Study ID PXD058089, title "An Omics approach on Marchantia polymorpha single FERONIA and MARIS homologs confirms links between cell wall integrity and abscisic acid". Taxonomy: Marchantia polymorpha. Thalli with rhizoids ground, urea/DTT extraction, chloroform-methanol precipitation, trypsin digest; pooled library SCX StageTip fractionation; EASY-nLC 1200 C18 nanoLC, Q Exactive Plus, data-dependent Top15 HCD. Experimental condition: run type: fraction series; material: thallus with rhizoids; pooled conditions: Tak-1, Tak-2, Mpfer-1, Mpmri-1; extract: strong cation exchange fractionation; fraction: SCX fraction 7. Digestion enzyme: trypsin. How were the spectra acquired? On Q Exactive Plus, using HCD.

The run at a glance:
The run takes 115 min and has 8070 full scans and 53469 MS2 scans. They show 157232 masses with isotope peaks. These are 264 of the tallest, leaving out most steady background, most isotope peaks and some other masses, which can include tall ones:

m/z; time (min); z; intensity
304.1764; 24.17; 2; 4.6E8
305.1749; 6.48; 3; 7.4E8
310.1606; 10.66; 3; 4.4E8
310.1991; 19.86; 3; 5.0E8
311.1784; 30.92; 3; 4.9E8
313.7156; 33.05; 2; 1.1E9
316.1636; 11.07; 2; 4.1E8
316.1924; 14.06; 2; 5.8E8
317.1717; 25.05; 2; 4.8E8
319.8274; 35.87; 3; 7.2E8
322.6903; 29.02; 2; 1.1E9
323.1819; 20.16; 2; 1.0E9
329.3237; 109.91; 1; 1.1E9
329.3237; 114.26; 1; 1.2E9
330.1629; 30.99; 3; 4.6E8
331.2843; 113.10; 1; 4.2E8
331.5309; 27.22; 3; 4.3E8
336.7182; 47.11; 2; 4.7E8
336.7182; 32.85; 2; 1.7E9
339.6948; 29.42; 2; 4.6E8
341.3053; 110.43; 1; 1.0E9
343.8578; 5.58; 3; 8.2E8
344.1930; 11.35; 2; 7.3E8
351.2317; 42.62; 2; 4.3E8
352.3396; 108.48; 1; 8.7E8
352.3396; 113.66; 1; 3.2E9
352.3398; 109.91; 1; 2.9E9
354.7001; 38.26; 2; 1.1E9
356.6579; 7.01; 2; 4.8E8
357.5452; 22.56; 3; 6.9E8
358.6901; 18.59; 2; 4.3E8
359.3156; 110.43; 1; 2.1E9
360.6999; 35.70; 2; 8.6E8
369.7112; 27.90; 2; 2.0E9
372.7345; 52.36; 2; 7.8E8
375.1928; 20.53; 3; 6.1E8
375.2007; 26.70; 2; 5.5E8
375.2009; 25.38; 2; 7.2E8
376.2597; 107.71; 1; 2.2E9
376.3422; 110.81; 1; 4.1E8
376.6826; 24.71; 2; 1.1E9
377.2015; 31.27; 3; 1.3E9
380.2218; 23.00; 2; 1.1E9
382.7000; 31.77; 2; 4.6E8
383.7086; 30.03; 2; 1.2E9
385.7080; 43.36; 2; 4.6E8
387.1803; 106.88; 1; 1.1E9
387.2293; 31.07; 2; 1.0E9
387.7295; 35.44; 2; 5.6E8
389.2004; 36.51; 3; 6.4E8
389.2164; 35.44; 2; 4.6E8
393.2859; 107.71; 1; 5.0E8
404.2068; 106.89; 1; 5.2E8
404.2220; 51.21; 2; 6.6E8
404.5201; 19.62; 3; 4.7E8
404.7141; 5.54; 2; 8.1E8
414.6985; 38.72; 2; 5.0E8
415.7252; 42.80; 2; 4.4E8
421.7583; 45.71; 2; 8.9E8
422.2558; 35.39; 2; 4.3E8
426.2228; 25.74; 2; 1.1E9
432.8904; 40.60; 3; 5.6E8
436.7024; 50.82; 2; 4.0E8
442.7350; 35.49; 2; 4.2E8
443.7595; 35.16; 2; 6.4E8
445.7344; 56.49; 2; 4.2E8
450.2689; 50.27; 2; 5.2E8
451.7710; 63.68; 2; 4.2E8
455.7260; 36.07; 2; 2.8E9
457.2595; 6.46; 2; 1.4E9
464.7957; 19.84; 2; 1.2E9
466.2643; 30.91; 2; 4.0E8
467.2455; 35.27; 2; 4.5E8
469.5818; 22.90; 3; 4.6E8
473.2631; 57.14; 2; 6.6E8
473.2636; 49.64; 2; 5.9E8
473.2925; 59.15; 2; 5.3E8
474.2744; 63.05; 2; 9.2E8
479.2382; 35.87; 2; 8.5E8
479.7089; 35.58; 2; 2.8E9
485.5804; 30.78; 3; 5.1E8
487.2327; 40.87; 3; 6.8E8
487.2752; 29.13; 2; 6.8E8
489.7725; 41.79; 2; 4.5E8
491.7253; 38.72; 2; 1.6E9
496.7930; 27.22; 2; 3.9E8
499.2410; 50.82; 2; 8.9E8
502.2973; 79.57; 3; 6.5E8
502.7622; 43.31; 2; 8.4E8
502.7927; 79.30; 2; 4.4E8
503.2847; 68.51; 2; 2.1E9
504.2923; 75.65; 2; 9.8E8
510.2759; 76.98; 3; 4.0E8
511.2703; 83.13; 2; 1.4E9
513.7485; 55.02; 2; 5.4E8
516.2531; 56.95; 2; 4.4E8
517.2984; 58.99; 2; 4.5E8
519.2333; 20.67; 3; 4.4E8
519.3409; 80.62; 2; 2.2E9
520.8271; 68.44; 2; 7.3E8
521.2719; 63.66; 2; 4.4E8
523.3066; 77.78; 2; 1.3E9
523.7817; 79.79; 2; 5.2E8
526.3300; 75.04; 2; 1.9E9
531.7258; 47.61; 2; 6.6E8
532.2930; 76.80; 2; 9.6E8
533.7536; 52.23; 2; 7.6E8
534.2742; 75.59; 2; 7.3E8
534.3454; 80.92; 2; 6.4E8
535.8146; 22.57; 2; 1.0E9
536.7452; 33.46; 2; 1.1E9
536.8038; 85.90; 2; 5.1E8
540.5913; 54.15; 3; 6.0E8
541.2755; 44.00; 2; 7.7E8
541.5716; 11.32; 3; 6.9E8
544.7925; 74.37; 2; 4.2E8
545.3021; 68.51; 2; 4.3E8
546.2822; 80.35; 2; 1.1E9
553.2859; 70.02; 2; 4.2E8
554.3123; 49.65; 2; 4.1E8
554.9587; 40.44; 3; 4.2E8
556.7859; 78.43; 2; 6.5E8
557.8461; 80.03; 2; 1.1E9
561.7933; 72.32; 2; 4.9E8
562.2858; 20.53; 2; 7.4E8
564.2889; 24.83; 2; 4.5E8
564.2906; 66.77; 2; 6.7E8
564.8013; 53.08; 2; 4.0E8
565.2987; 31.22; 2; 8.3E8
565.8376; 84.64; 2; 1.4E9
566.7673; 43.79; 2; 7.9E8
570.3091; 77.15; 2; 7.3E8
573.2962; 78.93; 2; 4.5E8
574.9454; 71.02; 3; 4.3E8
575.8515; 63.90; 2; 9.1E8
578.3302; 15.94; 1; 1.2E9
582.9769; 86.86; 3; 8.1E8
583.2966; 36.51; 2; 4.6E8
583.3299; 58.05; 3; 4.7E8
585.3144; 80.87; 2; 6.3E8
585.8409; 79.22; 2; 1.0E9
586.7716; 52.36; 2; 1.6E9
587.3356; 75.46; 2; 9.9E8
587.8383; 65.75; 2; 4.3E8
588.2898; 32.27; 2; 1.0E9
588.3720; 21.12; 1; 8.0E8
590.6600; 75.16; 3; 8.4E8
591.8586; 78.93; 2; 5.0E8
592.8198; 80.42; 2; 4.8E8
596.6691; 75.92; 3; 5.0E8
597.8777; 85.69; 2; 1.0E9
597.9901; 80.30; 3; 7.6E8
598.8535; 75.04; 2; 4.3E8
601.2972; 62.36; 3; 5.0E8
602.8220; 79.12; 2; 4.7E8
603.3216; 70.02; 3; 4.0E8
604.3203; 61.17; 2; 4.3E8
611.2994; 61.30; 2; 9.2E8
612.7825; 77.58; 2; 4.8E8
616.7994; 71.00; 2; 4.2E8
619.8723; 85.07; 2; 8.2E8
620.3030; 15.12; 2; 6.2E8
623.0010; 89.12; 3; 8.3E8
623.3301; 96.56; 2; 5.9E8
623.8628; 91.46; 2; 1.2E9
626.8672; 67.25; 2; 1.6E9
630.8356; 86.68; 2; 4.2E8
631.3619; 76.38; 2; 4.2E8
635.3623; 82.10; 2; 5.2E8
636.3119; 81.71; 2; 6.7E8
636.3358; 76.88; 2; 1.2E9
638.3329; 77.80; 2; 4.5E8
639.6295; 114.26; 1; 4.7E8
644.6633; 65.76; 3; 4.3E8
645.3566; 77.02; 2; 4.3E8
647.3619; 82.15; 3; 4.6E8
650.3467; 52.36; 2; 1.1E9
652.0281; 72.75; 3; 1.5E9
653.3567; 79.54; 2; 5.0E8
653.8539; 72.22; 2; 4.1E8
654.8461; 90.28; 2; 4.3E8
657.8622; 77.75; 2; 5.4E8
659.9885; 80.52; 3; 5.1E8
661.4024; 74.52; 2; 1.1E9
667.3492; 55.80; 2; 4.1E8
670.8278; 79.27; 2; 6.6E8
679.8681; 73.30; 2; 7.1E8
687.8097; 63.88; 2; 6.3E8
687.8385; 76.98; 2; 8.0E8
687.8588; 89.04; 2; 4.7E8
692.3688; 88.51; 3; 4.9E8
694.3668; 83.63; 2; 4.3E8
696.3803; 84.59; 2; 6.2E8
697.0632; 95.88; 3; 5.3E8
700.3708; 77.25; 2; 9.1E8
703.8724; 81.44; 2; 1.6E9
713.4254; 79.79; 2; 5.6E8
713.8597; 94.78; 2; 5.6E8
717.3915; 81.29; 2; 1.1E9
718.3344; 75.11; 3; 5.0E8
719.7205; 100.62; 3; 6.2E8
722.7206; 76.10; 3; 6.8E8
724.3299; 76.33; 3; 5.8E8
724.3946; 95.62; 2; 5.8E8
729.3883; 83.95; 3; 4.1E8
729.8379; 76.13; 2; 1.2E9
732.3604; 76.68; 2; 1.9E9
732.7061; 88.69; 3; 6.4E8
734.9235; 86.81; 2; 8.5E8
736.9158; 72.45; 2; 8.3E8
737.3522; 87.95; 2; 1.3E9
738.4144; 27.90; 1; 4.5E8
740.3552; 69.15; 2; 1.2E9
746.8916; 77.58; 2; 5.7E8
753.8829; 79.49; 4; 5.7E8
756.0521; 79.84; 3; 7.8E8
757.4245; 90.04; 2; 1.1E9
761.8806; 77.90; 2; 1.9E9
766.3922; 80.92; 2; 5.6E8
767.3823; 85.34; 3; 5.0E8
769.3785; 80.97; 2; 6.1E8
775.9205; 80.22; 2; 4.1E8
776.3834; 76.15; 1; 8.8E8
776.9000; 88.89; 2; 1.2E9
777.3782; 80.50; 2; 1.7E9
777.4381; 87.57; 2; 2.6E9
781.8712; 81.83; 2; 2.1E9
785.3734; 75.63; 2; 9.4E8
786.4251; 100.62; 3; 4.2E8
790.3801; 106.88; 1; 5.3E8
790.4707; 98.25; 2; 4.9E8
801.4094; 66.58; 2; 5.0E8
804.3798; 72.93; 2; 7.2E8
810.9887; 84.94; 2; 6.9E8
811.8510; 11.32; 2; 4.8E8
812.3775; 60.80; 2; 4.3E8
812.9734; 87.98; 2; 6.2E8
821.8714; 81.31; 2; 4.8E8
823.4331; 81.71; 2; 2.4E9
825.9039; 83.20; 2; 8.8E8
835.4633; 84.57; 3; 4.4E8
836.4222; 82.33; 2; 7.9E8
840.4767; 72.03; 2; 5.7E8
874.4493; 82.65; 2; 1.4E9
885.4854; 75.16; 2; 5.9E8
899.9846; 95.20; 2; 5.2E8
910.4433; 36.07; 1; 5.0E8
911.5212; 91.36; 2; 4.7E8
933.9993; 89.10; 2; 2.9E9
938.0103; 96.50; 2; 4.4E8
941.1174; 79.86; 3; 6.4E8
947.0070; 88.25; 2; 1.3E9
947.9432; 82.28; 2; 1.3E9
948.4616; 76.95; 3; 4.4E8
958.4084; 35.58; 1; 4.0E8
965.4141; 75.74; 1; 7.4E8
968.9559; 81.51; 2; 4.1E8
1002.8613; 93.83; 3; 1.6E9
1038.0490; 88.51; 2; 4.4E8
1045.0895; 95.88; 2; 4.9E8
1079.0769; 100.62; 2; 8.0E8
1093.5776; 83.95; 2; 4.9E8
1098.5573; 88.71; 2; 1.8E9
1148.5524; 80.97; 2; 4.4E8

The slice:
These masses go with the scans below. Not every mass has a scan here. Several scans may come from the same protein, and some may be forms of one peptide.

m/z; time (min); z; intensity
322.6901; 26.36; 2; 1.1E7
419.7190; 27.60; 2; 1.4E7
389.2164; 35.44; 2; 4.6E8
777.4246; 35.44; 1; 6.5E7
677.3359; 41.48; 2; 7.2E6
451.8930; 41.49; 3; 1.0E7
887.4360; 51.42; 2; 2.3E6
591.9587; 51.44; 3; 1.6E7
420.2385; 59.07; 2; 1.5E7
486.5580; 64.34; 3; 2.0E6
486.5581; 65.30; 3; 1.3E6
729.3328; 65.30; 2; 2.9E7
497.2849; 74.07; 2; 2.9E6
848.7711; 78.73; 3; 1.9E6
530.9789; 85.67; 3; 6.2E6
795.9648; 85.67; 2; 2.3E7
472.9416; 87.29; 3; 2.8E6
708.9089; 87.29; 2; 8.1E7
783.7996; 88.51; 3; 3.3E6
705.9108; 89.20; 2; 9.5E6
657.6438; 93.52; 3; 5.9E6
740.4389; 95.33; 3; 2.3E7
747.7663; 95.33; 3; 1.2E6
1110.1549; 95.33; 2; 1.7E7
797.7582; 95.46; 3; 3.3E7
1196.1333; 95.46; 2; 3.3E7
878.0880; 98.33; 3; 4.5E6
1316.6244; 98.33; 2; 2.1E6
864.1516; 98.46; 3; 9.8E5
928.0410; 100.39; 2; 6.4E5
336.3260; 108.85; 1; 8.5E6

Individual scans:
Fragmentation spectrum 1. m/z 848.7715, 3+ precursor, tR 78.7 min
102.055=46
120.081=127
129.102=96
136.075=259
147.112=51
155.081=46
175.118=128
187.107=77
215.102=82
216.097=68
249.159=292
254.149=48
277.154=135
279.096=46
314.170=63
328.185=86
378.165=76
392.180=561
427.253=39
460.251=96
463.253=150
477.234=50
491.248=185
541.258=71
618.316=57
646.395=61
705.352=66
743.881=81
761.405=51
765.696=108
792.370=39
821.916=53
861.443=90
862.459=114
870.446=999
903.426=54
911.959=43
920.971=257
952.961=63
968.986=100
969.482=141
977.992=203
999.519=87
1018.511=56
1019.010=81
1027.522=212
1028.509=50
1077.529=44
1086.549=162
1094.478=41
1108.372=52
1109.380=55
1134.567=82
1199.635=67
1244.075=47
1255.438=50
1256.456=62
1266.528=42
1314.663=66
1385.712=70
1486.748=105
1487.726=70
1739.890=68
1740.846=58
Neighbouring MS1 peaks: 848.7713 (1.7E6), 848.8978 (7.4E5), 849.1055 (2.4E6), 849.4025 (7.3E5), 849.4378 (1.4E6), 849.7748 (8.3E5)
What each peak is:
  870.446 y17²⁺
  392.180 b3
  249.159 a2
  136.075 imm(Y)
  920.971 y18²⁺
  1027.522 y20²⁺
  977.992 y19²⁺
  491.248 b4
  1086.549 y10
  463.253 a4
  969.482 y19-NH3²⁺
  277.154 b2
  175.118 y1
  862.459 y8
  1486.748 y14
  968.986 y19-H2O²⁺
  861.443 y17-H2O²⁺
  999.519 y9
  215.102 int(DV)
  1134.567 y22²⁺
  743.881 y14²⁺
  1019.010 y20-NH3²⁺
  187.107 int(DV-CO)
  378.165 int(YDV)
  541.258 int(PGVTAD)
  216.097 int(NT)
  1739.890 y17
  1199.635 y11
  1314.663 y12
  314.170 int(DVV)
  1018.511 y20-H2O²⁺
  821.916 y16²⁺
  477.234 int(YDVV)
  254.149 int(PGV)
  279.096 int(YD)
  155.081 int(PG)
  911.959 y18-H2O²⁺
Best hit: LYDVVNTPGVTADISHTDTTAVVR - 99%

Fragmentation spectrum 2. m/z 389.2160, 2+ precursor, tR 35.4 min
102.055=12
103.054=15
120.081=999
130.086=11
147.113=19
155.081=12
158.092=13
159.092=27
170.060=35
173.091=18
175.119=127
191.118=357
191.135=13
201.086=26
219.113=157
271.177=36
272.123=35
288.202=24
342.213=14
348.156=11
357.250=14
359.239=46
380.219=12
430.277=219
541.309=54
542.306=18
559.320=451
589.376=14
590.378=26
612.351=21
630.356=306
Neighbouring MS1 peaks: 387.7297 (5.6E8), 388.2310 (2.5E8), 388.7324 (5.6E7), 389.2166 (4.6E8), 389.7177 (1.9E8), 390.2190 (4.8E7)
What each peak is:
  120.081 imm(F)
  559.320 y5
  191.118 a2
  630.356 y6
  430.277 y4
  219.113 b2
  175.119 y1
  541.309 y5-H2O
  359.239 y3
  271.177 y2-NH3
  272.123 int(AEA)
  201.086 int(AE)
  288.202 y2
  612.351 y6-H2O
  173.091 int(AE-CO)
  342.213 y3-NH3
  158.092 y1-NH3
  102.055 imm(E)
  348.156 b3
Best hit: FAEAALR - 99%

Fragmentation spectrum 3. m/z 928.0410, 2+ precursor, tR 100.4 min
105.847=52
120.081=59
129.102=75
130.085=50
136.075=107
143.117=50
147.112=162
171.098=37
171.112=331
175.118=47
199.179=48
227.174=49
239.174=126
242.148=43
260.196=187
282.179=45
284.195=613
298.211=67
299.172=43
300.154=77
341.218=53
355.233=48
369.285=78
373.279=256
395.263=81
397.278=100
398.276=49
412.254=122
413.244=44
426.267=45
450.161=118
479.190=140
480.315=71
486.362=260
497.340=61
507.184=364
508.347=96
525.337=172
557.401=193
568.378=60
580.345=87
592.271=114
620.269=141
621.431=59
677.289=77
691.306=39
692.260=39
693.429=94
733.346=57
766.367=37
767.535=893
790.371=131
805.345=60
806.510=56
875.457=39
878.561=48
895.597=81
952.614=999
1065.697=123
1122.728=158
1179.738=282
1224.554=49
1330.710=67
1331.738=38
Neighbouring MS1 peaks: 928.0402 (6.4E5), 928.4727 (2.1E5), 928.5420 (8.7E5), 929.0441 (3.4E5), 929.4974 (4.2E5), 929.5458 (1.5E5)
What each peak is:
  952.614 y9
  767.535 y7
  284.195 b3
  171.112 b2
  1179.738 y12
  486.362 y4
  373.279 y3
  557.401 y5
  260.196 y2
  525.337 b6
  147.112 y1
  1122.728 y11
  790.371 b9
  1065.697 y10
  397.278 b4
  508.347 int(PLALL)
  895.597 y8
  395.263 int(PLAL)
  369.285 a4
  129.102 y1-H2O
  298.211 int(ALL)
  497.340 a6
  621.431 int(PLALLL)
  733.346 b8
  143.117 a2
  130.085 y1-NH3
  227.174 int(LL)
  355.233 int(ALLG)
  878.561 y8-NH3
  199.179 int(LL-CO)
  282.179 int(PLA)
  299.172 int(IGQ)
  242.148 int(LGA)
Best hit: VALLGAC[+47.9847]GGIGQPLALLLK - 90%

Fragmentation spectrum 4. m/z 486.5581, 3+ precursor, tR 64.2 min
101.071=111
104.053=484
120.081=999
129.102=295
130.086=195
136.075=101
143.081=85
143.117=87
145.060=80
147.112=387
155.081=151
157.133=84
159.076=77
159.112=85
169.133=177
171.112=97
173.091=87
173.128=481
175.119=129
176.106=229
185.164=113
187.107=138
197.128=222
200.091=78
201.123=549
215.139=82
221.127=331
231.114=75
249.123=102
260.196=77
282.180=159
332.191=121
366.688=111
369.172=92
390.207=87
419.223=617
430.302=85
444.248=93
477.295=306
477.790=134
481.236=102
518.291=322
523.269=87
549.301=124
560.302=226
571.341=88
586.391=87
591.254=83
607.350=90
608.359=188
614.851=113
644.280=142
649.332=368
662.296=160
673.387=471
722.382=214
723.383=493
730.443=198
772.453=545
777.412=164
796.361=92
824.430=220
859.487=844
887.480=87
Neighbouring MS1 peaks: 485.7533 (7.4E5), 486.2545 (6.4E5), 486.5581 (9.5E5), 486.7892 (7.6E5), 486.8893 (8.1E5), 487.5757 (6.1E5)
What each peak is:
  120.081 imm(F)
  419.223 y4
  104.053 imm(M)
  147.112 y1
  649.332 y6
  518.291 y5
  129.102 y1-H2O
  130.086 y1-NH3
  662.296 b7
  644.280 b7-H2O
  332.191 y3
  101.071 imm(Q)
  796.361 y7
  591.254 b6
Best hit: MGPTFGAM[+15.9949]MVSGQK - 95%
Likely co-fragmented peptide: ISVLNDALK (2+), giving b2 201.123, y2 260.196, y5 560.302, y6 673.387, y7 772.453, y8 859.487

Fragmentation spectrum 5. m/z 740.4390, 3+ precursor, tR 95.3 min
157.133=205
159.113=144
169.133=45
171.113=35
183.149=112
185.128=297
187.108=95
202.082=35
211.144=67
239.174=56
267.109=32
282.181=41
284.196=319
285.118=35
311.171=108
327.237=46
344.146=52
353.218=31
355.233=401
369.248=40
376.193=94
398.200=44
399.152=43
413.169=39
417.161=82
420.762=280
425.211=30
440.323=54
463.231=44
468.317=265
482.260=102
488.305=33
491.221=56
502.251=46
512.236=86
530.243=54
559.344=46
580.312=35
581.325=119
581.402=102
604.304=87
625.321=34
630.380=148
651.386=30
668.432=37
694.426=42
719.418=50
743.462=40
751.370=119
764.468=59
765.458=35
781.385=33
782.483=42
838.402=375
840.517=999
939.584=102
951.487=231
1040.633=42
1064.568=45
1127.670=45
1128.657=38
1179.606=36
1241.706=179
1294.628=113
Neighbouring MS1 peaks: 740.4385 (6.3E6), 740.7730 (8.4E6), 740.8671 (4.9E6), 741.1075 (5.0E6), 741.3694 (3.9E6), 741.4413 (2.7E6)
What each peak is:
  840.517 y8
  355.233 b4
  284.196 b3
  185.128 b2
  420.762 y8²⁺
  468.317 b5
  157.133 a2
  1241.706 y12
  630.380 y6
  581.325 int(PIAAEV)
  183.149 int(PI-CO)
  311.171 int(NPV)
  939.584 y9
  482.260 int(PIAAE)
  581.402 b6
  211.144 int(PI)
  764.468 b8-H2O
  440.323 a5
  719.418 y14²⁺
  327.237 a4
  559.344 y5
  1127.670 y11
  398.200 int(SNPV)
  1040.633 y10
  282.181 int(PIA)
  743.462 y7
  668.432 b7
  171.113 int(VA)
  202.082 int(SN)
  488.305 y4
  353.218 int(PIAA)
  425.211 int(NPVN)
Best hit: AIVAIISNPVNSTVPIAAEVLK - 99%

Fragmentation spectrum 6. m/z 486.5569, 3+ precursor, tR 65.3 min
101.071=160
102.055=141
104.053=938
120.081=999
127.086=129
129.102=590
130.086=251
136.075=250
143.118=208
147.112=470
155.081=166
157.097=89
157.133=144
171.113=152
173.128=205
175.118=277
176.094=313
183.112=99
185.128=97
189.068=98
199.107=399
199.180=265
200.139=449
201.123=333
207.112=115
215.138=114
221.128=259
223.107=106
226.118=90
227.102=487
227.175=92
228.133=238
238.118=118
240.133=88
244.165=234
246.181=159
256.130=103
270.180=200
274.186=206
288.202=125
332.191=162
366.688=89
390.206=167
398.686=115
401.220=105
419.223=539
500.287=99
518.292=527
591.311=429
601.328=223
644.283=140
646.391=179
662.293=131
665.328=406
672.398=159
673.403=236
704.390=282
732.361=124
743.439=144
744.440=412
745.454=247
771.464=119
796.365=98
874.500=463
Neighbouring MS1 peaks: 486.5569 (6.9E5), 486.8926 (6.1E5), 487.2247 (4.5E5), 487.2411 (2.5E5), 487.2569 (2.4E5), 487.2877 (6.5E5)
The same precursor as scan 4. A modification may sit on another residue here, which would move the fragments between the two sites. Recurring here: scan 4's b7, y1, y3, y4, y5 and y7.
What each peak is:
  120.081 imm(F)
  104.053 imm(M)
  129.102 y1-H2O
  419.223 y4
  518.292 y5
  147.112 y1
  665.328 y6
  130.086 y1-NH3
  601.328 y6-CH4SO
  332.191 y3
  101.071 imm(Q)
  644.283 b7-H2O
  662.293 b7
  238.118 int(GPT-H2O)
  398.686 y7²⁺
  256.130 int(GPT)
  796.365 y7
  189.068 b2
  366.688 y7-CH4SO²⁺
Best hit: MGPTFGAMM[+15.9949]VSGQK - 98%

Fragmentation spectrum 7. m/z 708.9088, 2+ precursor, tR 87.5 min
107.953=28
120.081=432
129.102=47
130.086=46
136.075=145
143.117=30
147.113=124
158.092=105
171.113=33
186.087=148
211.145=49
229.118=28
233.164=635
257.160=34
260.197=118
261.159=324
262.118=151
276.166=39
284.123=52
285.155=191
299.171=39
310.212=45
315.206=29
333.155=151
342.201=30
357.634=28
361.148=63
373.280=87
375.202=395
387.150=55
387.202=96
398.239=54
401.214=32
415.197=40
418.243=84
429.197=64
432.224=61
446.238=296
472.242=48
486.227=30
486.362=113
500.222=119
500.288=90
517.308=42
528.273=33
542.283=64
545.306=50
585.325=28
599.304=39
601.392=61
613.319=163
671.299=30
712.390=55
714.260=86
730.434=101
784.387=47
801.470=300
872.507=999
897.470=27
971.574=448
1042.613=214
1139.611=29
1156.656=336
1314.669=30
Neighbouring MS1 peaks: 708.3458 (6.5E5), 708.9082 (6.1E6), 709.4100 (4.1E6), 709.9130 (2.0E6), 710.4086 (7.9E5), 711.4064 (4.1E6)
What each peak is:
  872.507 y8
  233.164 a2
  971.574 y9
  120.081 imm(F)
  375.202 b3
  1156.656 y11
  261.159 b2
  801.470 y7
  446.238 b4
  1042.613 y10
  285.155 int(NAV)
  262.118 int(FN)
  333.155 int(FNA)
  186.087 int(NA)
  147.113 y1
  260.197 y2
  486.362 y4
  158.092 int(NA-CO)
  730.434 y6
  373.280 y3
  418.243 a4
  429.197 int(AEDL)
  601.392 y5
  432.224 int(FNAV)
  387.150 int(AAED)
  545.306 b5
  129.102 y1-H2O
  130.086 y1-NH3
  171.113 int(AV)
  342.201 int(DLI)
  143.117 int(AV-CO)
  1139.611 b11-H2O
  229.118 int(DL)
Best hit: LFNAVAAEDLIIK - 99%

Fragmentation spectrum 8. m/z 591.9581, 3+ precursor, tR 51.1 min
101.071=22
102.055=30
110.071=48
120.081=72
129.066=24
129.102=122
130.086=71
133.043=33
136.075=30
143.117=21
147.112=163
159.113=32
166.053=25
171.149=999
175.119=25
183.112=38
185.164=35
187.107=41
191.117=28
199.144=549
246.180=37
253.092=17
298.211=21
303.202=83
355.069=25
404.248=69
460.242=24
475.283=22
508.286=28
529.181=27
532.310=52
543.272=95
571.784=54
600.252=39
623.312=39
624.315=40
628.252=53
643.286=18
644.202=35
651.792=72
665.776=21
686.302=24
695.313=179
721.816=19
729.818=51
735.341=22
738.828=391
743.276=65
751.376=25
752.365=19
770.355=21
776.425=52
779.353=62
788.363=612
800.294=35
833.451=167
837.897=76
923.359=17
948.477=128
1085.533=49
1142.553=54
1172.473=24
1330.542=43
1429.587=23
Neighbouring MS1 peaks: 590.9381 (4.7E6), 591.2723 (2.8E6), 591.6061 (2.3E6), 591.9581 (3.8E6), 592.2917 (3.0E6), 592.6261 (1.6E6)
What each peak is:
  171.149 a2
  788.363 y16²⁺
  199.144 b2
  738.828 y15²⁺
  695.313 y14²⁺
  833.451 y9
  147.112 y1
  948.477 y10
  129.102 y1-H2O
  543.272 y11²⁺
  303.202 y3
  837.897 y17²⁺
  120.081 imm(F)
  651.792 y13²⁺
  130.086 y1-NH3
  404.248 y4
  779.353 y16-H2O²⁺
  571.784 y12²⁺
  1142.553 y12
  776.425 y8
  532.310 y6
  729.818 y15-H2O²⁺
  1085.533 y11
  110.071 imm(H)
  187.107 int(VS)
  246.180 y2
  133.043 imm(C(cam))
  159.113 int(VS-CO)
  129.066 int(GA)
  686.302 y14-H2O²⁺
  475.283 y5
  101.071 int(GA-CO)
  298.211 b3
  643.286 y13-NH3²⁺
  253.092 int(HD)
Best hit: VVVSSC[+57.0215]GHDGPFGATGVK - 99%

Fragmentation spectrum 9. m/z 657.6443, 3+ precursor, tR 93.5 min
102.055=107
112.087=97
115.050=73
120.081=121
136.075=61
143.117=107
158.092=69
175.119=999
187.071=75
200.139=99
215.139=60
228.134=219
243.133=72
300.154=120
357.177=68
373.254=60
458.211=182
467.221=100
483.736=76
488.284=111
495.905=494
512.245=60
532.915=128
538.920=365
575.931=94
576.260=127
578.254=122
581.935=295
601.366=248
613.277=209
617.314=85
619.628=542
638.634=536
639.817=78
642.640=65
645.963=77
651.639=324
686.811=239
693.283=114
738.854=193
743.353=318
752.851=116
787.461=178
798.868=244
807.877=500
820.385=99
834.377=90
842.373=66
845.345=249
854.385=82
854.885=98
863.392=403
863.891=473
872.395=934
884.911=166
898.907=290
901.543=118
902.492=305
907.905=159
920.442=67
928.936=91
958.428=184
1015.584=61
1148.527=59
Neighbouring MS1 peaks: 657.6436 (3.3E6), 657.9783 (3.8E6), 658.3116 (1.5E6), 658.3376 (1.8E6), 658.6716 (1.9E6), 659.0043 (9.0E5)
What each peak is: none
Best hit: unidentified

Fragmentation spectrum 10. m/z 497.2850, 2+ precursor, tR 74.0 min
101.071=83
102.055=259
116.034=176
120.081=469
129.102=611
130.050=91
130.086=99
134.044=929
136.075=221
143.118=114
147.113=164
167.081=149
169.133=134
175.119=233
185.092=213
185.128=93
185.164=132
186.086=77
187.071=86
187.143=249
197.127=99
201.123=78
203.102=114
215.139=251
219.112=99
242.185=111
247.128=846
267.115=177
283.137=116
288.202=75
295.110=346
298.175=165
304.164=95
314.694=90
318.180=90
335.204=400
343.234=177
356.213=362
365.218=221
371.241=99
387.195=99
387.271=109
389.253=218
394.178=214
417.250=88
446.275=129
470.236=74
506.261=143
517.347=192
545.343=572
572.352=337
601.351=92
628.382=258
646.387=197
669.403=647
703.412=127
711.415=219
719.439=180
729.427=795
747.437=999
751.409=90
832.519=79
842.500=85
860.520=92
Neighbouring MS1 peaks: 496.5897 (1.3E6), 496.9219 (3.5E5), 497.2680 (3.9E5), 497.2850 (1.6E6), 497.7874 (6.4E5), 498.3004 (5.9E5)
What each peak is:
  747.437 b7
  134.044 y1
  247.128 y2
  729.427 b7-H2O
  545.343 b5
  120.081 imm(F)
  628.382 b6-H2O
  215.139 int(TL)
  187.143 int(TL-CO)
  365.218 b7-H2O²⁺
  389.253 b3
  185.092 int(TT-H2O)
  646.387 b6
  517.347 a5
  719.439 a7
  116.034 y1-H2O
  446.275 b4
  203.102 int(TT)
  242.185 b2
  371.241 b3-H2O
  197.127 int(TL-H2O)
  304.164 int(FGV)
  860.520 b8
  314.694 b6-H2O²⁺
  318.180 int(LFG)
  417.250 int(LFGV)
  201.123 int(VT)
Best hit: KLFGVTTLD - 99%

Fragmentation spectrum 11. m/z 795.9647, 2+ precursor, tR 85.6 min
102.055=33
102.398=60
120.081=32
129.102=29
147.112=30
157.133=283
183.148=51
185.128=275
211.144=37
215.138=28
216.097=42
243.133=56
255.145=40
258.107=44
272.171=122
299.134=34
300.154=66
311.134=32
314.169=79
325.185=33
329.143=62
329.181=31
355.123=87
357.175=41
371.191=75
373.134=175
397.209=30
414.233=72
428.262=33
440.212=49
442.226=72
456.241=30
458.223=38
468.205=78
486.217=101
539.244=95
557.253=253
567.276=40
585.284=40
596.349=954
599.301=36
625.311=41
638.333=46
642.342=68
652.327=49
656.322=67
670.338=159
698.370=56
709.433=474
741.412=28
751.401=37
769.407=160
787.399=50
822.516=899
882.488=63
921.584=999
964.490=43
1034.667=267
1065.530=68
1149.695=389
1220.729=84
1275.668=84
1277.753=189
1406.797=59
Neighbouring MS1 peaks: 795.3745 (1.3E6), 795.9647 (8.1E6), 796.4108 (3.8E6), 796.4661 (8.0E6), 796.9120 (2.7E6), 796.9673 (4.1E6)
What each peak is:
  921.584 y9
  596.349 y6
  822.516 y8
  709.433 y7
  1149.695 y11
  157.133 a2
  185.128 b2
  1034.667 y10
  557.253 b6
  1277.753 y13
  373.134 int(EGAD)
  769.407 b8
  670.338 b7
  272.171 y2
  539.244 b6-H2O
  1220.729 y12
  314.169 b3
  371.191 b4
  442.226 b5
  414.233 a5
  642.342 a7
  300.154 int(LEG)
  882.488 b9
  1406.797 y14
  243.133 int(LE)
  183.148 int(IP-CO)
  652.327 b7-H2O
  258.107 int(EGA)
  357.175 int(GADI)
  255.145 y2-NH3
  211.144 int(IP)
  751.401 b8-H2O
  325.185 int(PAGV)
  428.262 y4
  102.055 imm(E)
  741.412 a8
  215.138 int(LE-CO)
Best hit: ALEGADIVIIPAGVPR - 50%; else ALEGADLVIIPAGVPR - 50%
These differ only by I and L, which have the same mass.

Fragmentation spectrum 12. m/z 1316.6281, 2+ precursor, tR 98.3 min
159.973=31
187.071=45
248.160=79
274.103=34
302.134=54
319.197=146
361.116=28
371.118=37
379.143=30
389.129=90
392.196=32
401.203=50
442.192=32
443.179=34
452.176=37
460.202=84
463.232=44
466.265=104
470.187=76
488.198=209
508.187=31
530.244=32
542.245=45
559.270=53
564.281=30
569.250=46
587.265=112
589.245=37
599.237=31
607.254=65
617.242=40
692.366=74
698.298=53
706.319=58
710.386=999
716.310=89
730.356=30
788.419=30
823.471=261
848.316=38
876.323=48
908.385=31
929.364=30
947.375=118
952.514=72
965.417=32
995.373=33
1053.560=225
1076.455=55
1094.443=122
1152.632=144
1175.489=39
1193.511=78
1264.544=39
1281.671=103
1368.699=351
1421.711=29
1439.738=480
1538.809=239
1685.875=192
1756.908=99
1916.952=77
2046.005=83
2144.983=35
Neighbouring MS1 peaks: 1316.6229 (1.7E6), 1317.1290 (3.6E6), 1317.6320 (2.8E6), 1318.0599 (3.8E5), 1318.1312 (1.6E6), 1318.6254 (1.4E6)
What each peak is:
  710.386 y6
  1439.738 y13
  1368.699 y12
  823.471 y7
  1538.809 y14
  1053.560 y9
  488.198 b5
  1685.875 y15
  319.197 y3
  1152.632 y10
  1094.443 b10
  947.375 b9
  587.265 b6
  466.265 y4
  1281.671 y11
  1756.908 y16
  389.129 b4
  716.310 b7
  460.202 a5
  248.160 y2
  1193.511 b11
  1916.952 y17
  470.187 b5-H2O
  952.514 y8
  302.134 int(SDV)
  698.298 b7-H2O
  559.270 a6
  401.203 int(SDVV)
  569.250 b6-H2O
  187.071 b2
  463.232 int(PFFA)
  1264.544 b12
  371.118 b4-H2O
  274.103 b3
  392.196 int(PFF)
  508.187 int(EC[+57.0215]AF)
  564.281 int(PFFAT)
  929.364 b9-H2O
  379.143 int(C[+57.0215]AF)
  361.116 int(EC[+57.0215]A)
Best hit: GESDVVEC[+57.0215]AFVASEVTELPFFATK - 99%

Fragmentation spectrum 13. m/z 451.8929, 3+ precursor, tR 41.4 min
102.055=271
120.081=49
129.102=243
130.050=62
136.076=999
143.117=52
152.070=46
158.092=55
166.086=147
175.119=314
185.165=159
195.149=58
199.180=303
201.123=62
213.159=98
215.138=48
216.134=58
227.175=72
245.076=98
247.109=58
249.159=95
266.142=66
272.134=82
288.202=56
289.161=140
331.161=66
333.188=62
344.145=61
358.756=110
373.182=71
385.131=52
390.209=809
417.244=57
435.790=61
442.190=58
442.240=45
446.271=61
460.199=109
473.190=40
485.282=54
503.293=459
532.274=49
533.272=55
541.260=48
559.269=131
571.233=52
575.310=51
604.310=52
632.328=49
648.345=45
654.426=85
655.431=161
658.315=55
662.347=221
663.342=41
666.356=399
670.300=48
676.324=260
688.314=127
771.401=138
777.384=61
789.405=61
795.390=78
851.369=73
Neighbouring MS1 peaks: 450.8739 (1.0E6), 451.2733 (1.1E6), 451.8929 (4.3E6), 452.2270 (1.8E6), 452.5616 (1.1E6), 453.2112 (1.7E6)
What each peak is:
  136.076 imm(Y)
  390.209 y3
  503.293 y4
  666.356 y5
  175.119 y1
  102.055 imm(E)
  166.086 b3²⁺
  289.161 y2
  559.269 b5
  688.314 b6
  460.199 b4
  245.076 int(DE)
  272.134 y2-NH3
  795.390 y6
  851.369 b7
  373.182 y3-NH3
  331.161 b3
  777.384 y6-H2O
  344.145 int(DEV)
  216.134 b2
  442.190 b4-H2O
  158.092 y1-NH3
  485.282 y4-H2O
  541.260 b5-H2O
  215.138 int(LT)
  670.300 b6-H2O
  648.345 y5-H2O
  473.190 int(DEVE)
Best hit: SKDEVEYLTNR - 98%

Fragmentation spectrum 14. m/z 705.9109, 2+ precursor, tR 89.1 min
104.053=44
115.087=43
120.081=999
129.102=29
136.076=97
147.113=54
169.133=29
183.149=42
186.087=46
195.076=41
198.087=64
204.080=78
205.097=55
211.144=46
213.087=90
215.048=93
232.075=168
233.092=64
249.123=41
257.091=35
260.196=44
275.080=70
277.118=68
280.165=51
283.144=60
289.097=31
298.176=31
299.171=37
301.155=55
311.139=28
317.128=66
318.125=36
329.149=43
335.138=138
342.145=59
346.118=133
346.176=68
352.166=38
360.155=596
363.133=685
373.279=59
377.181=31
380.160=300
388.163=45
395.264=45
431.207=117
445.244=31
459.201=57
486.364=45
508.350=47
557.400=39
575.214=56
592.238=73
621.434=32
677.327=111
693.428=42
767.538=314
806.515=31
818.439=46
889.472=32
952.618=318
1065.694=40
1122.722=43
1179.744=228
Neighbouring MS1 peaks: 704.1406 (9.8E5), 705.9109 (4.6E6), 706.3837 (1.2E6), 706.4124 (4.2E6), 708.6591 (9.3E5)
Compared with scan 3, this peptide measures about 444.26 Da lighter. Recurring here: scan 3's y3, y4, y5, y7, y9, y10, y11 and y12. Moved by the same mass: scan 3's b9 to 346.118 (b4 here).
What each peak is:
  952.618 y9
  767.538 y7
  1179.744 y12
  232.075 b2
  346.118 b4
  431.207 a5
  204.080 a2
  275.080 int(C[+57.0215]GG)
  373.279 y3
  459.201 b5
  147.113 y1
  508.350 int(PLALL)
  395.264 int(PLAL)
  486.364 y4
  388.163 int(C[+57.0215]GGI)
  260.196 y2
  1122.722 y11
  1065.694 y10
  557.400 y5
  299.171 int(IGQ)
  318.125 a4
  621.434 int(PLALLL)
  289.097 b3
  129.102 y1-H2O
Best hit: AC[+57.0215]GGIGQPLALLLK - 99%

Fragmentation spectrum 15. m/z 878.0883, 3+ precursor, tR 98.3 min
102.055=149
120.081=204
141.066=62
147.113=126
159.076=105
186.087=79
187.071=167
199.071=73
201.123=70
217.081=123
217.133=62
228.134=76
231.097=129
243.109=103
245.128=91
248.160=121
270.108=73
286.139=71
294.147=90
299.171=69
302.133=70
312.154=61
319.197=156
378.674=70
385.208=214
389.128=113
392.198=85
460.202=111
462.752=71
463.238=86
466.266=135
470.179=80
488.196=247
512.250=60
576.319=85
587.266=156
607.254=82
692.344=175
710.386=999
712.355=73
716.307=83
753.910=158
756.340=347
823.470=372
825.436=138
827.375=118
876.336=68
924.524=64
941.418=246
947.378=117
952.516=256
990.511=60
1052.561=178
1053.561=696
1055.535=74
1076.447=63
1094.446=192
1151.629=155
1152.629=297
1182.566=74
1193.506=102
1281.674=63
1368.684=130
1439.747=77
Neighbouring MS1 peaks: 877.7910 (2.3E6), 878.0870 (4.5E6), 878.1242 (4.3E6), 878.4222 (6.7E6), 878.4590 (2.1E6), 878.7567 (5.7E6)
Same neutral mass as scan 12, at another charge and at about the same time. The peaks in common include that scan's y4, y6, y7, y8, y9, y10, y11 and y13.
What each peak is:
  710.386 y6
  1053.561 y9
  823.470 y7
  1152.629 y10
  952.516 y8
  488.196 b5
  120.081 imm(F)
  1094.446 b10
  187.071 b2
  319.197 y3
  587.266 b6
  102.055 imm(E)
  466.266 y4
  231.097 int(TE)
  147.113 y1
  217.081 int(ES)
  248.160 y2
  947.378 b9
  389.128 b4
  460.202 a5
  159.076 a2
  1193.506 b11
  245.128 int(PF)
  392.198 int(PFF)
  716.307 b7
  1439.747 y13
  199.071 int(ES-H2O)
  201.123 int(VT)
  302.133 int(SDV)
  876.336 b8
  1281.674 y11
  217.133 int(PF-CO)
Best hit: GESDVVEC[+57.0215]AFVASEVTELPFFATK - 99%
Likely co-fragmented peptide: VGLDPETIVQVIGQGAINAPM[+15.9949]FAM[+15.9949]K (3+), giving y2 294.147, b4 385.208, y4 512.250, b7 712.355, y6 756.340, b8 825.436, y7 827.375, y8 941.418, b10 1052.561, b11 1151.629, y11 1182.566

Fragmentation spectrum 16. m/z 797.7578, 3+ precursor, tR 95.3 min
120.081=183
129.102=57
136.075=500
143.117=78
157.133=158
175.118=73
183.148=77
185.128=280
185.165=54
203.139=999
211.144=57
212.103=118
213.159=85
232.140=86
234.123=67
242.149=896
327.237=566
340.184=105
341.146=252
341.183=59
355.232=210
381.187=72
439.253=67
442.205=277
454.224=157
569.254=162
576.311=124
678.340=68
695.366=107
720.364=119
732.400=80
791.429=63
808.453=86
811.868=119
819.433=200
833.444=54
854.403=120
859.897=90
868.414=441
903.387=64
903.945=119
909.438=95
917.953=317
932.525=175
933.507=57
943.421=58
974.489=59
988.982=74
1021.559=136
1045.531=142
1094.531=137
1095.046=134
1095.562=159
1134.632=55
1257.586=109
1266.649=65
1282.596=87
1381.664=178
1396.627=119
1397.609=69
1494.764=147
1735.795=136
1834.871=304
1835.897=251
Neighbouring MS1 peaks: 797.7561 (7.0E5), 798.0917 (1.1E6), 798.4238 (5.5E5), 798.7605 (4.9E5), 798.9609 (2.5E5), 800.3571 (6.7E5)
What each peak is:
  203.139 y2
  242.149 b3
  327.237 a4
  136.075 imm(Y)
  185.128 b2
  341.146 int(PNE)
  355.232 b4
  569.254 int(PNEID)
  1095.562 y21-NH3²⁺
  157.133 a2
  454.224 int(LPNE)
  1045.531 b20²⁺
  1094.531 b11
  1021.559 y10
  1095.046 b21²⁺
  212.103 int(PN)
  1257.586 b12
  695.366 b7
  340.184 int(PEL)
  808.453 b8
  213.159 int(LV)
  183.148 int(LP-CO)
  988.982 b19²⁺
  381.187 int(SGVH)
  678.340 b7-NH3
  439.253 y8²⁺
  791.429 b8-NH3
  211.144 int(LP)
  1134.632 y11
  185.165 int(LV-CO)
Best hit: ALGLPNEIDGNYLSGVHPELVLA - 99%

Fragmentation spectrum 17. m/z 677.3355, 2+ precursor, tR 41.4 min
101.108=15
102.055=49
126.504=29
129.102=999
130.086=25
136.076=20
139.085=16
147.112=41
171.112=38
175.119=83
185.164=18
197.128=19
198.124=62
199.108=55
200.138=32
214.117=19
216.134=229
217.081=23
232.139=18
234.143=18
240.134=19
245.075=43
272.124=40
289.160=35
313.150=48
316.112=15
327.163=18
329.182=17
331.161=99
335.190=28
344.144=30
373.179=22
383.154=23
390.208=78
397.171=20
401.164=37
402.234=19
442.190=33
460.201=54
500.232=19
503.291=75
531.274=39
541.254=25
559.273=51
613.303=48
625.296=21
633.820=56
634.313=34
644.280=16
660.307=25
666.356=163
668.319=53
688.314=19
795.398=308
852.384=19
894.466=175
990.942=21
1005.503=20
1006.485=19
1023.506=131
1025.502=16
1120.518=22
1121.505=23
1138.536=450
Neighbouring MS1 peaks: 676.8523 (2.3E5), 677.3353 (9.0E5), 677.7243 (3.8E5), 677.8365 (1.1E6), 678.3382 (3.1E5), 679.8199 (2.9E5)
Same neutral mass as scan 13, in a different charge state and at about the same time. The peaks in common include that scan's b5, b6, y1, y2, y3, y4, y5 and y6.
What each peak is:
  1138.536 y9
  795.398 y6
  216.134 b2
  894.466 y7
  666.356 y5
  1023.506 y8
  331.161 b3
  175.119 y1
  390.208 y3
  503.291 y4
  198.124 b2-H2O
  633.820 y10²⁺
  199.108 b2-NH3
  460.201 b4
  559.273 b5
  102.055 imm(E)
  313.150 b3-H2O
  245.075 int(DE)
  531.274 a5
  289.160 y2
  442.190 b4-H2O
  344.144 int(DEV)
  217.081 int(DE-CO)
  1121.505 y9-NH3
  1120.518 y9-H2O
  373.179 y3-NH3
  136.076 imm(Y)
  1005.503 y8-H2O
  688.314 b6
  1006.485 y8-NH3
  329.182 int(LTN)
  101.108 imm(K)
Best hit: SKDEVEYLTNR - 99%

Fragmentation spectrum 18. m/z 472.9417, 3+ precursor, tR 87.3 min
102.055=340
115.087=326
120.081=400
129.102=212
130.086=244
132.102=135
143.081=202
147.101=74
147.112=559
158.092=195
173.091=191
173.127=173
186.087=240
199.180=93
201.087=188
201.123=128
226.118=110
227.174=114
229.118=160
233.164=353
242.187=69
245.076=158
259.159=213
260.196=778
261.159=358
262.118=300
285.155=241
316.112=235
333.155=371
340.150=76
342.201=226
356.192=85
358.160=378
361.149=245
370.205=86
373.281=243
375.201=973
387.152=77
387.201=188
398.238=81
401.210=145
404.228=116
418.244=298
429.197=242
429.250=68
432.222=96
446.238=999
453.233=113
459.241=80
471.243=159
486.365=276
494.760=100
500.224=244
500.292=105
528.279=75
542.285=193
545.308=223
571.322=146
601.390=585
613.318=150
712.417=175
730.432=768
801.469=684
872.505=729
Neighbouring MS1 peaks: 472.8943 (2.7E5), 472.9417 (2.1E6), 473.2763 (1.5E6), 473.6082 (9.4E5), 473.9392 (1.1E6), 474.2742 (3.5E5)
The same neutral mass as scan 7, at another charge and at about the same time. Shared peaks include scan 7's y1, y2, y3, y4, y5, y6, y7 and y8.
What each peak is:
  446.238 b4
  375.201 b3
  260.196 y2
  730.432 y6
  872.505 y8
  801.469 y7
  601.390 y5
  147.112 y1
  120.081 imm(F)
  358.160 int(EDL)
  333.155 int(FNA)
  261.159 b2
  233.164 a2
  102.055 imm(E)
  115.087 int(AA-CO)
  262.118 int(FN)
  418.244 a4
  486.365 y4
  130.086 y1-NH3
  373.281 y3
  429.197 int(AEDL)
  285.155 int(NAV)
  186.087 int(NA)
  316.112 int(AED)
  342.201 int(DLI)
  545.308 b5
  129.102 y1-H2O
  143.081 int(AA)
  158.092 int(NA-CO)
  173.091 int(AE-CO)
  201.087 int(AE)
  712.417 y6-H2O
  229.118 int(DL)
  471.243 int(EDLI)
  245.076 int(ED)
  201.123 int(DL-CO)
  227.174 int(LI)
  432.222 int(FNAV)
  199.180 int(LI-CO)
  356.192 int(NAVA)
  387.152 int(AAED)
  340.150 int(EDL-H2O)
  528.279 b5-NH3
  242.187 y2-H2O
Best hit: LFNAVAAEDLIIK - 99%

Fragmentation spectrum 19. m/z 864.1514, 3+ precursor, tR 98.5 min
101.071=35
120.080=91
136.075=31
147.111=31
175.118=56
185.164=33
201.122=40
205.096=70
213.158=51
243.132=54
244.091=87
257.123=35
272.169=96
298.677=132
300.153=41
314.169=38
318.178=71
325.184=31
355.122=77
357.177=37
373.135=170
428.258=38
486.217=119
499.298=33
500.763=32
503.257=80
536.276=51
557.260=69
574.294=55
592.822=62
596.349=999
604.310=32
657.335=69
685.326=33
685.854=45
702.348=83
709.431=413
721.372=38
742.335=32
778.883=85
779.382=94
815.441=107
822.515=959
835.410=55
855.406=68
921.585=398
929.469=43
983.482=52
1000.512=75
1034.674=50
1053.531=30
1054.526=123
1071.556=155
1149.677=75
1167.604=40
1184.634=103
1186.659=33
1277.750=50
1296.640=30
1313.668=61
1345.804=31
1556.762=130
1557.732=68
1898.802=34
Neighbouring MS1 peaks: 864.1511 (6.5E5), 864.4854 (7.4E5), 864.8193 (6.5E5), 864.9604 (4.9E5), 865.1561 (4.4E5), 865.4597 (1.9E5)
What each peak is:
  596.349 y6
  822.515 y8
  709.431 y7
  921.585 y9
  373.135 int(EGAD)
  1071.556 b11
  298.677 y6²⁺
  1556.762 b16
  1054.526 b11-NH3
  815.441 b8
  1184.634 b12
  272.169 y2
  120.080 imm(F)
  244.091 int(GAD)
  702.348 b7
  503.257 b5
  1000.512 b10
  1149.677 y11
  318.178 b3
  205.096 b2
  557.260 b6-NH3
  1313.668 b13
  175.118 y1
  574.294 b6
  243.132 int(LE)
  983.482 b10-NH3
  213.158 int(LV)
  1034.674 y10
  1277.750 y13
  929.469 b9
  300.153 int(LEG)
  1167.604 b12-NH3
  314.169 int(ALE)
  428.258 y4
  357.177 int(GADL)
  101.071 imm(Q)
  257.123 int(GQA)
  499.298 y5
  185.164 int(LV-CO)
  685.326 b7-NH3
  325.184 int(PAGV)
  1053.531 b11-H2O
  1296.640 b13-NH3
Best hit: GFLGQAQLNAALEGADLVIIPAGVPR - 99%

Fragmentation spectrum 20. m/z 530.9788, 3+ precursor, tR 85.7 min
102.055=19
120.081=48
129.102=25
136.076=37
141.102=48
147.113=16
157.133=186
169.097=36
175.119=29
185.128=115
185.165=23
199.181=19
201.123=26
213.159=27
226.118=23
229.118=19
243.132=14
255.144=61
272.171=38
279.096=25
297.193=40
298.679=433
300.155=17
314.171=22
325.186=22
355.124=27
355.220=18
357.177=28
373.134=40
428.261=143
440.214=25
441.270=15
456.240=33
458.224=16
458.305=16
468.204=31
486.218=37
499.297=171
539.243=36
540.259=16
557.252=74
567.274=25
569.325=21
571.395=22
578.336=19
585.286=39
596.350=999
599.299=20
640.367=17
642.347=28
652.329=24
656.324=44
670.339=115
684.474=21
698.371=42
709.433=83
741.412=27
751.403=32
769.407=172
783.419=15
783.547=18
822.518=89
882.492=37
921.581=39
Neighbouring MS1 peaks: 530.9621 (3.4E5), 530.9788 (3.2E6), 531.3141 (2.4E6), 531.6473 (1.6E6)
What each peak is:
  596.350 y6
  298.679 y6²⁺
  157.133 a2
  769.407 b8
  499.297 y5
  428.261 y4
  670.339 b7
  185.128 b2
  822.518 y8
  709.433 y7
  557.252 b6
  255.144 y2-NH3
  141.102 int(PA-CO)
  373.134 int(EGAD)
  921.581 y9
  272.171 y2
  882.492 b9
  169.097 int(PA)
  539.243 b6-H2O
  751.403 b8-H2O
  175.119 y1
  642.347 a7
  357.177 int(GADI)
  741.412 a8
  213.159 int(IV)
  201.123 int(DI-CO)
  652.329 b7-H2O
  226.118 int(PAG)
  185.165 int(IV-CO)
  325.186 int(PAGV)
  314.171 b3
  229.118 int(DI)
  102.055 imm(E)
  355.220 y7²⁺
  300.155 int(LEG)
  441.270 int(DIVI)
  243.132 int(LE)
Best hit: ALEGADIVIIPAGVPR - 50%; else ALEGADLVIIPAGVPR - 50%
These differ only by I and L, which have the same mass.

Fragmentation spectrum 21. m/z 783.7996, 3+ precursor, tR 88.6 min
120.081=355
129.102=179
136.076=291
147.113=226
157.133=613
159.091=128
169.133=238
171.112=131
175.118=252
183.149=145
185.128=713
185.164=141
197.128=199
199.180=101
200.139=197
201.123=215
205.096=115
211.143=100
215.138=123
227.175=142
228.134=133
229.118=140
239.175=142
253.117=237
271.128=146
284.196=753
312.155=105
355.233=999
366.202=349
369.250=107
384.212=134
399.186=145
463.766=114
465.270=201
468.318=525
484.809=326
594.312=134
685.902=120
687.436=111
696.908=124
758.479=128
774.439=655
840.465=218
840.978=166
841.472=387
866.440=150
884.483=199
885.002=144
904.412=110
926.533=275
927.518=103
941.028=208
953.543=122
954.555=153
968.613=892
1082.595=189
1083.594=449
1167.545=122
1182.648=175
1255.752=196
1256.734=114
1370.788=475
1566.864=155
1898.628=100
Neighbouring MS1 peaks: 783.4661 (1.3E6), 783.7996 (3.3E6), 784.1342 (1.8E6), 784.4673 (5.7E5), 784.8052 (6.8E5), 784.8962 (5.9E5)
What each peak is:
  355.233 b4
  968.613 y9
  284.196 b3
  185.128 b2
  157.133 a2
  468.318 b5
  1370.788 y13
  841.472 y16²⁺ iso1
  484.809 y9²⁺
  169.133 int(PV-CO)
  147.113 y1
  201.123 int(IS)
  941.028 y18²⁺
  197.128 int(PV)
  1255.752 y12
  129.102 y1-H2O
  840.978 y16²⁺
  183.149 int(PI-CO)
  399.186 int(PVN[+0.9840]S)
  227.175 int(II)
  229.118 int(EV)
  171.112 int(VA)
  758.479 y7
  685.902 y13²⁺
  687.436 y6
  312.155 int(PVN[+0.9840])
  199.180 int(II-CO)
  211.143 int(PI)
Best hit: AIVAIISNPVN[+0.9840]STVPIAAEVLKK via the M+1 peak - 90%

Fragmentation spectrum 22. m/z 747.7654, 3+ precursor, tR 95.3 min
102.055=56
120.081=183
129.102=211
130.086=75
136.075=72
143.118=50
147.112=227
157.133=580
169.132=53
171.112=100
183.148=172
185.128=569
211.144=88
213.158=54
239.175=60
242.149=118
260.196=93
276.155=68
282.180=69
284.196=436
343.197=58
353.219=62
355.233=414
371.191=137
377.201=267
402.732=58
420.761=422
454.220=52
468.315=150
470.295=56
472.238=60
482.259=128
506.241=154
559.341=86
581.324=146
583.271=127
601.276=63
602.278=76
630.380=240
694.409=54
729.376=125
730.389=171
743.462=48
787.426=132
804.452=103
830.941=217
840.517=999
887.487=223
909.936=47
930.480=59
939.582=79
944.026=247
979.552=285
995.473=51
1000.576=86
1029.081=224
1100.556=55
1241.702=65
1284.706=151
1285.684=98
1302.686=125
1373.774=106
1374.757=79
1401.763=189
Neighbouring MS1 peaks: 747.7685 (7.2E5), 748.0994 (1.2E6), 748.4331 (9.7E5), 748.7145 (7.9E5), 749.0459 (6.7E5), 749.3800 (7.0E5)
What each peak is: none
Best hit: none found

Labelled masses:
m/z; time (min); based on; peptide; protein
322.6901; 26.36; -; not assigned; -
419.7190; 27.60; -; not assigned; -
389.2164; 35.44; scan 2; FAEAALR; Malate dehydrogenase (A0A176WH29)
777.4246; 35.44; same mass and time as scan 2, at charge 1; FAEAALR; Malate dehydrogenase (A0A176WH29)
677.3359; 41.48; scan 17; SKDEVEYLTNR; Malate dehydrogenase (A0A176WH29)
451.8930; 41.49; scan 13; SKDEVEYLTNR; Malate dehydrogenase (A0A176WH29)
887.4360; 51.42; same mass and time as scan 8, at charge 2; VVVSSC[+57.0215]GHDGPFGATGVK; THI1
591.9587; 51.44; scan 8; VVVSSC[+57.0215]GHDGPFGATGVK; THI1
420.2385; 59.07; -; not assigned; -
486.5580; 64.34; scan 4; MGPTFGAM[+15.9949]MVSGQK; THI1
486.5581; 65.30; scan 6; MGPTFGAMM[+15.9949]VSGQK; THI1
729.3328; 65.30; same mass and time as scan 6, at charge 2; MGPTFGAMM[+15.9949]VSGQK; THI1
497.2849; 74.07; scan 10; KLFGVTTLD; Malate dehydrogenase (A0A176WH29)
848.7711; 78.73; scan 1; LYDVVNTPGVTADISHTDTTAVVR; Malate dehydrogenase (A0A176WH29)
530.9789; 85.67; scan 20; ALEGADIVIIPAGVPR (I or L uncertain); Malate dehydrogenase (A0A176WH29)
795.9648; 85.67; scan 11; ALEGADIVIIPAGVPR (I or L uncertain); Malate dehydrogenase (A0A176WH29)
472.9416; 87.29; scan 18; LFNAVAAEDLIIK; THI1
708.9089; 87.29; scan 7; LFNAVAAEDLIIK; THI1
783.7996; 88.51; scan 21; AIVAIISNPVN[+0.9840]STVPIAAEVLKK via the M+1 peak; Malate dehydrogenase (A0A176WH29)
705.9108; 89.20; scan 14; AC[+57.0215]GGIGQPLALLLK; Malate dehydrogenase (A0A176WH29)
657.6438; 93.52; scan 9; not assigned; -
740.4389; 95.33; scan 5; AIVAIISNPVNSTVPIAAEVLK; Malate dehydrogenase (A0A176WH29)
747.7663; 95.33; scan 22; not assigned; -
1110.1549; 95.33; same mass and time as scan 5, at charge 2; AIVAIISNPVNSTVPIAAEVLK; Malate dehydrogenase (A0A176WH29)
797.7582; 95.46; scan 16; ALGLPNEIDGNYLSGVHPELVLA; THI1
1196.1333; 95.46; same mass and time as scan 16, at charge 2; ALGLPNEIDGNYLSGVHPELVLA; THI1
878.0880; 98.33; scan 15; GESDVVEC[+57.0215]AFVASEVTELPFFATK; Malate dehydrogenase (A0A176WH29)
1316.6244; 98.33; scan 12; GESDVVEC[+57.0215]AFVASEVTELPFFATK; Malate dehydrogenase (A0A176WH29)
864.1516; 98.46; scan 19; GFLGQAQLNAALEGADLVIIPAGVPR; Malate dehydrogenase (A0A176WH29)
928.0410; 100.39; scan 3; VALLGAC[+47.9847]GGIGQPLALLLK; Malate dehydrogenase (A0A176WH29)
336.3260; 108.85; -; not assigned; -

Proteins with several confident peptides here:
- Scans 1, 2, 3, 5, 10, 11, 12, 13, 14, 15, 17, 19, 20 and 21: 11 peptides of Malate dehydrogenase (AXG93_3384s1160, A0A176WH29). These scans cover residues 41-59, 69-118, 149-171, 179-187, 233-243, 272-278 and 282-305 of its 353 residues.
- Scans 4, 6, 7, 8, 16 and 18: 4 peptides of Thiamine thiazole synthase, chloroplastic (THI1, A0A176WS53). These scans cover residues 191-203, 236-253, 306-319 and 327-349 of its 359 residues.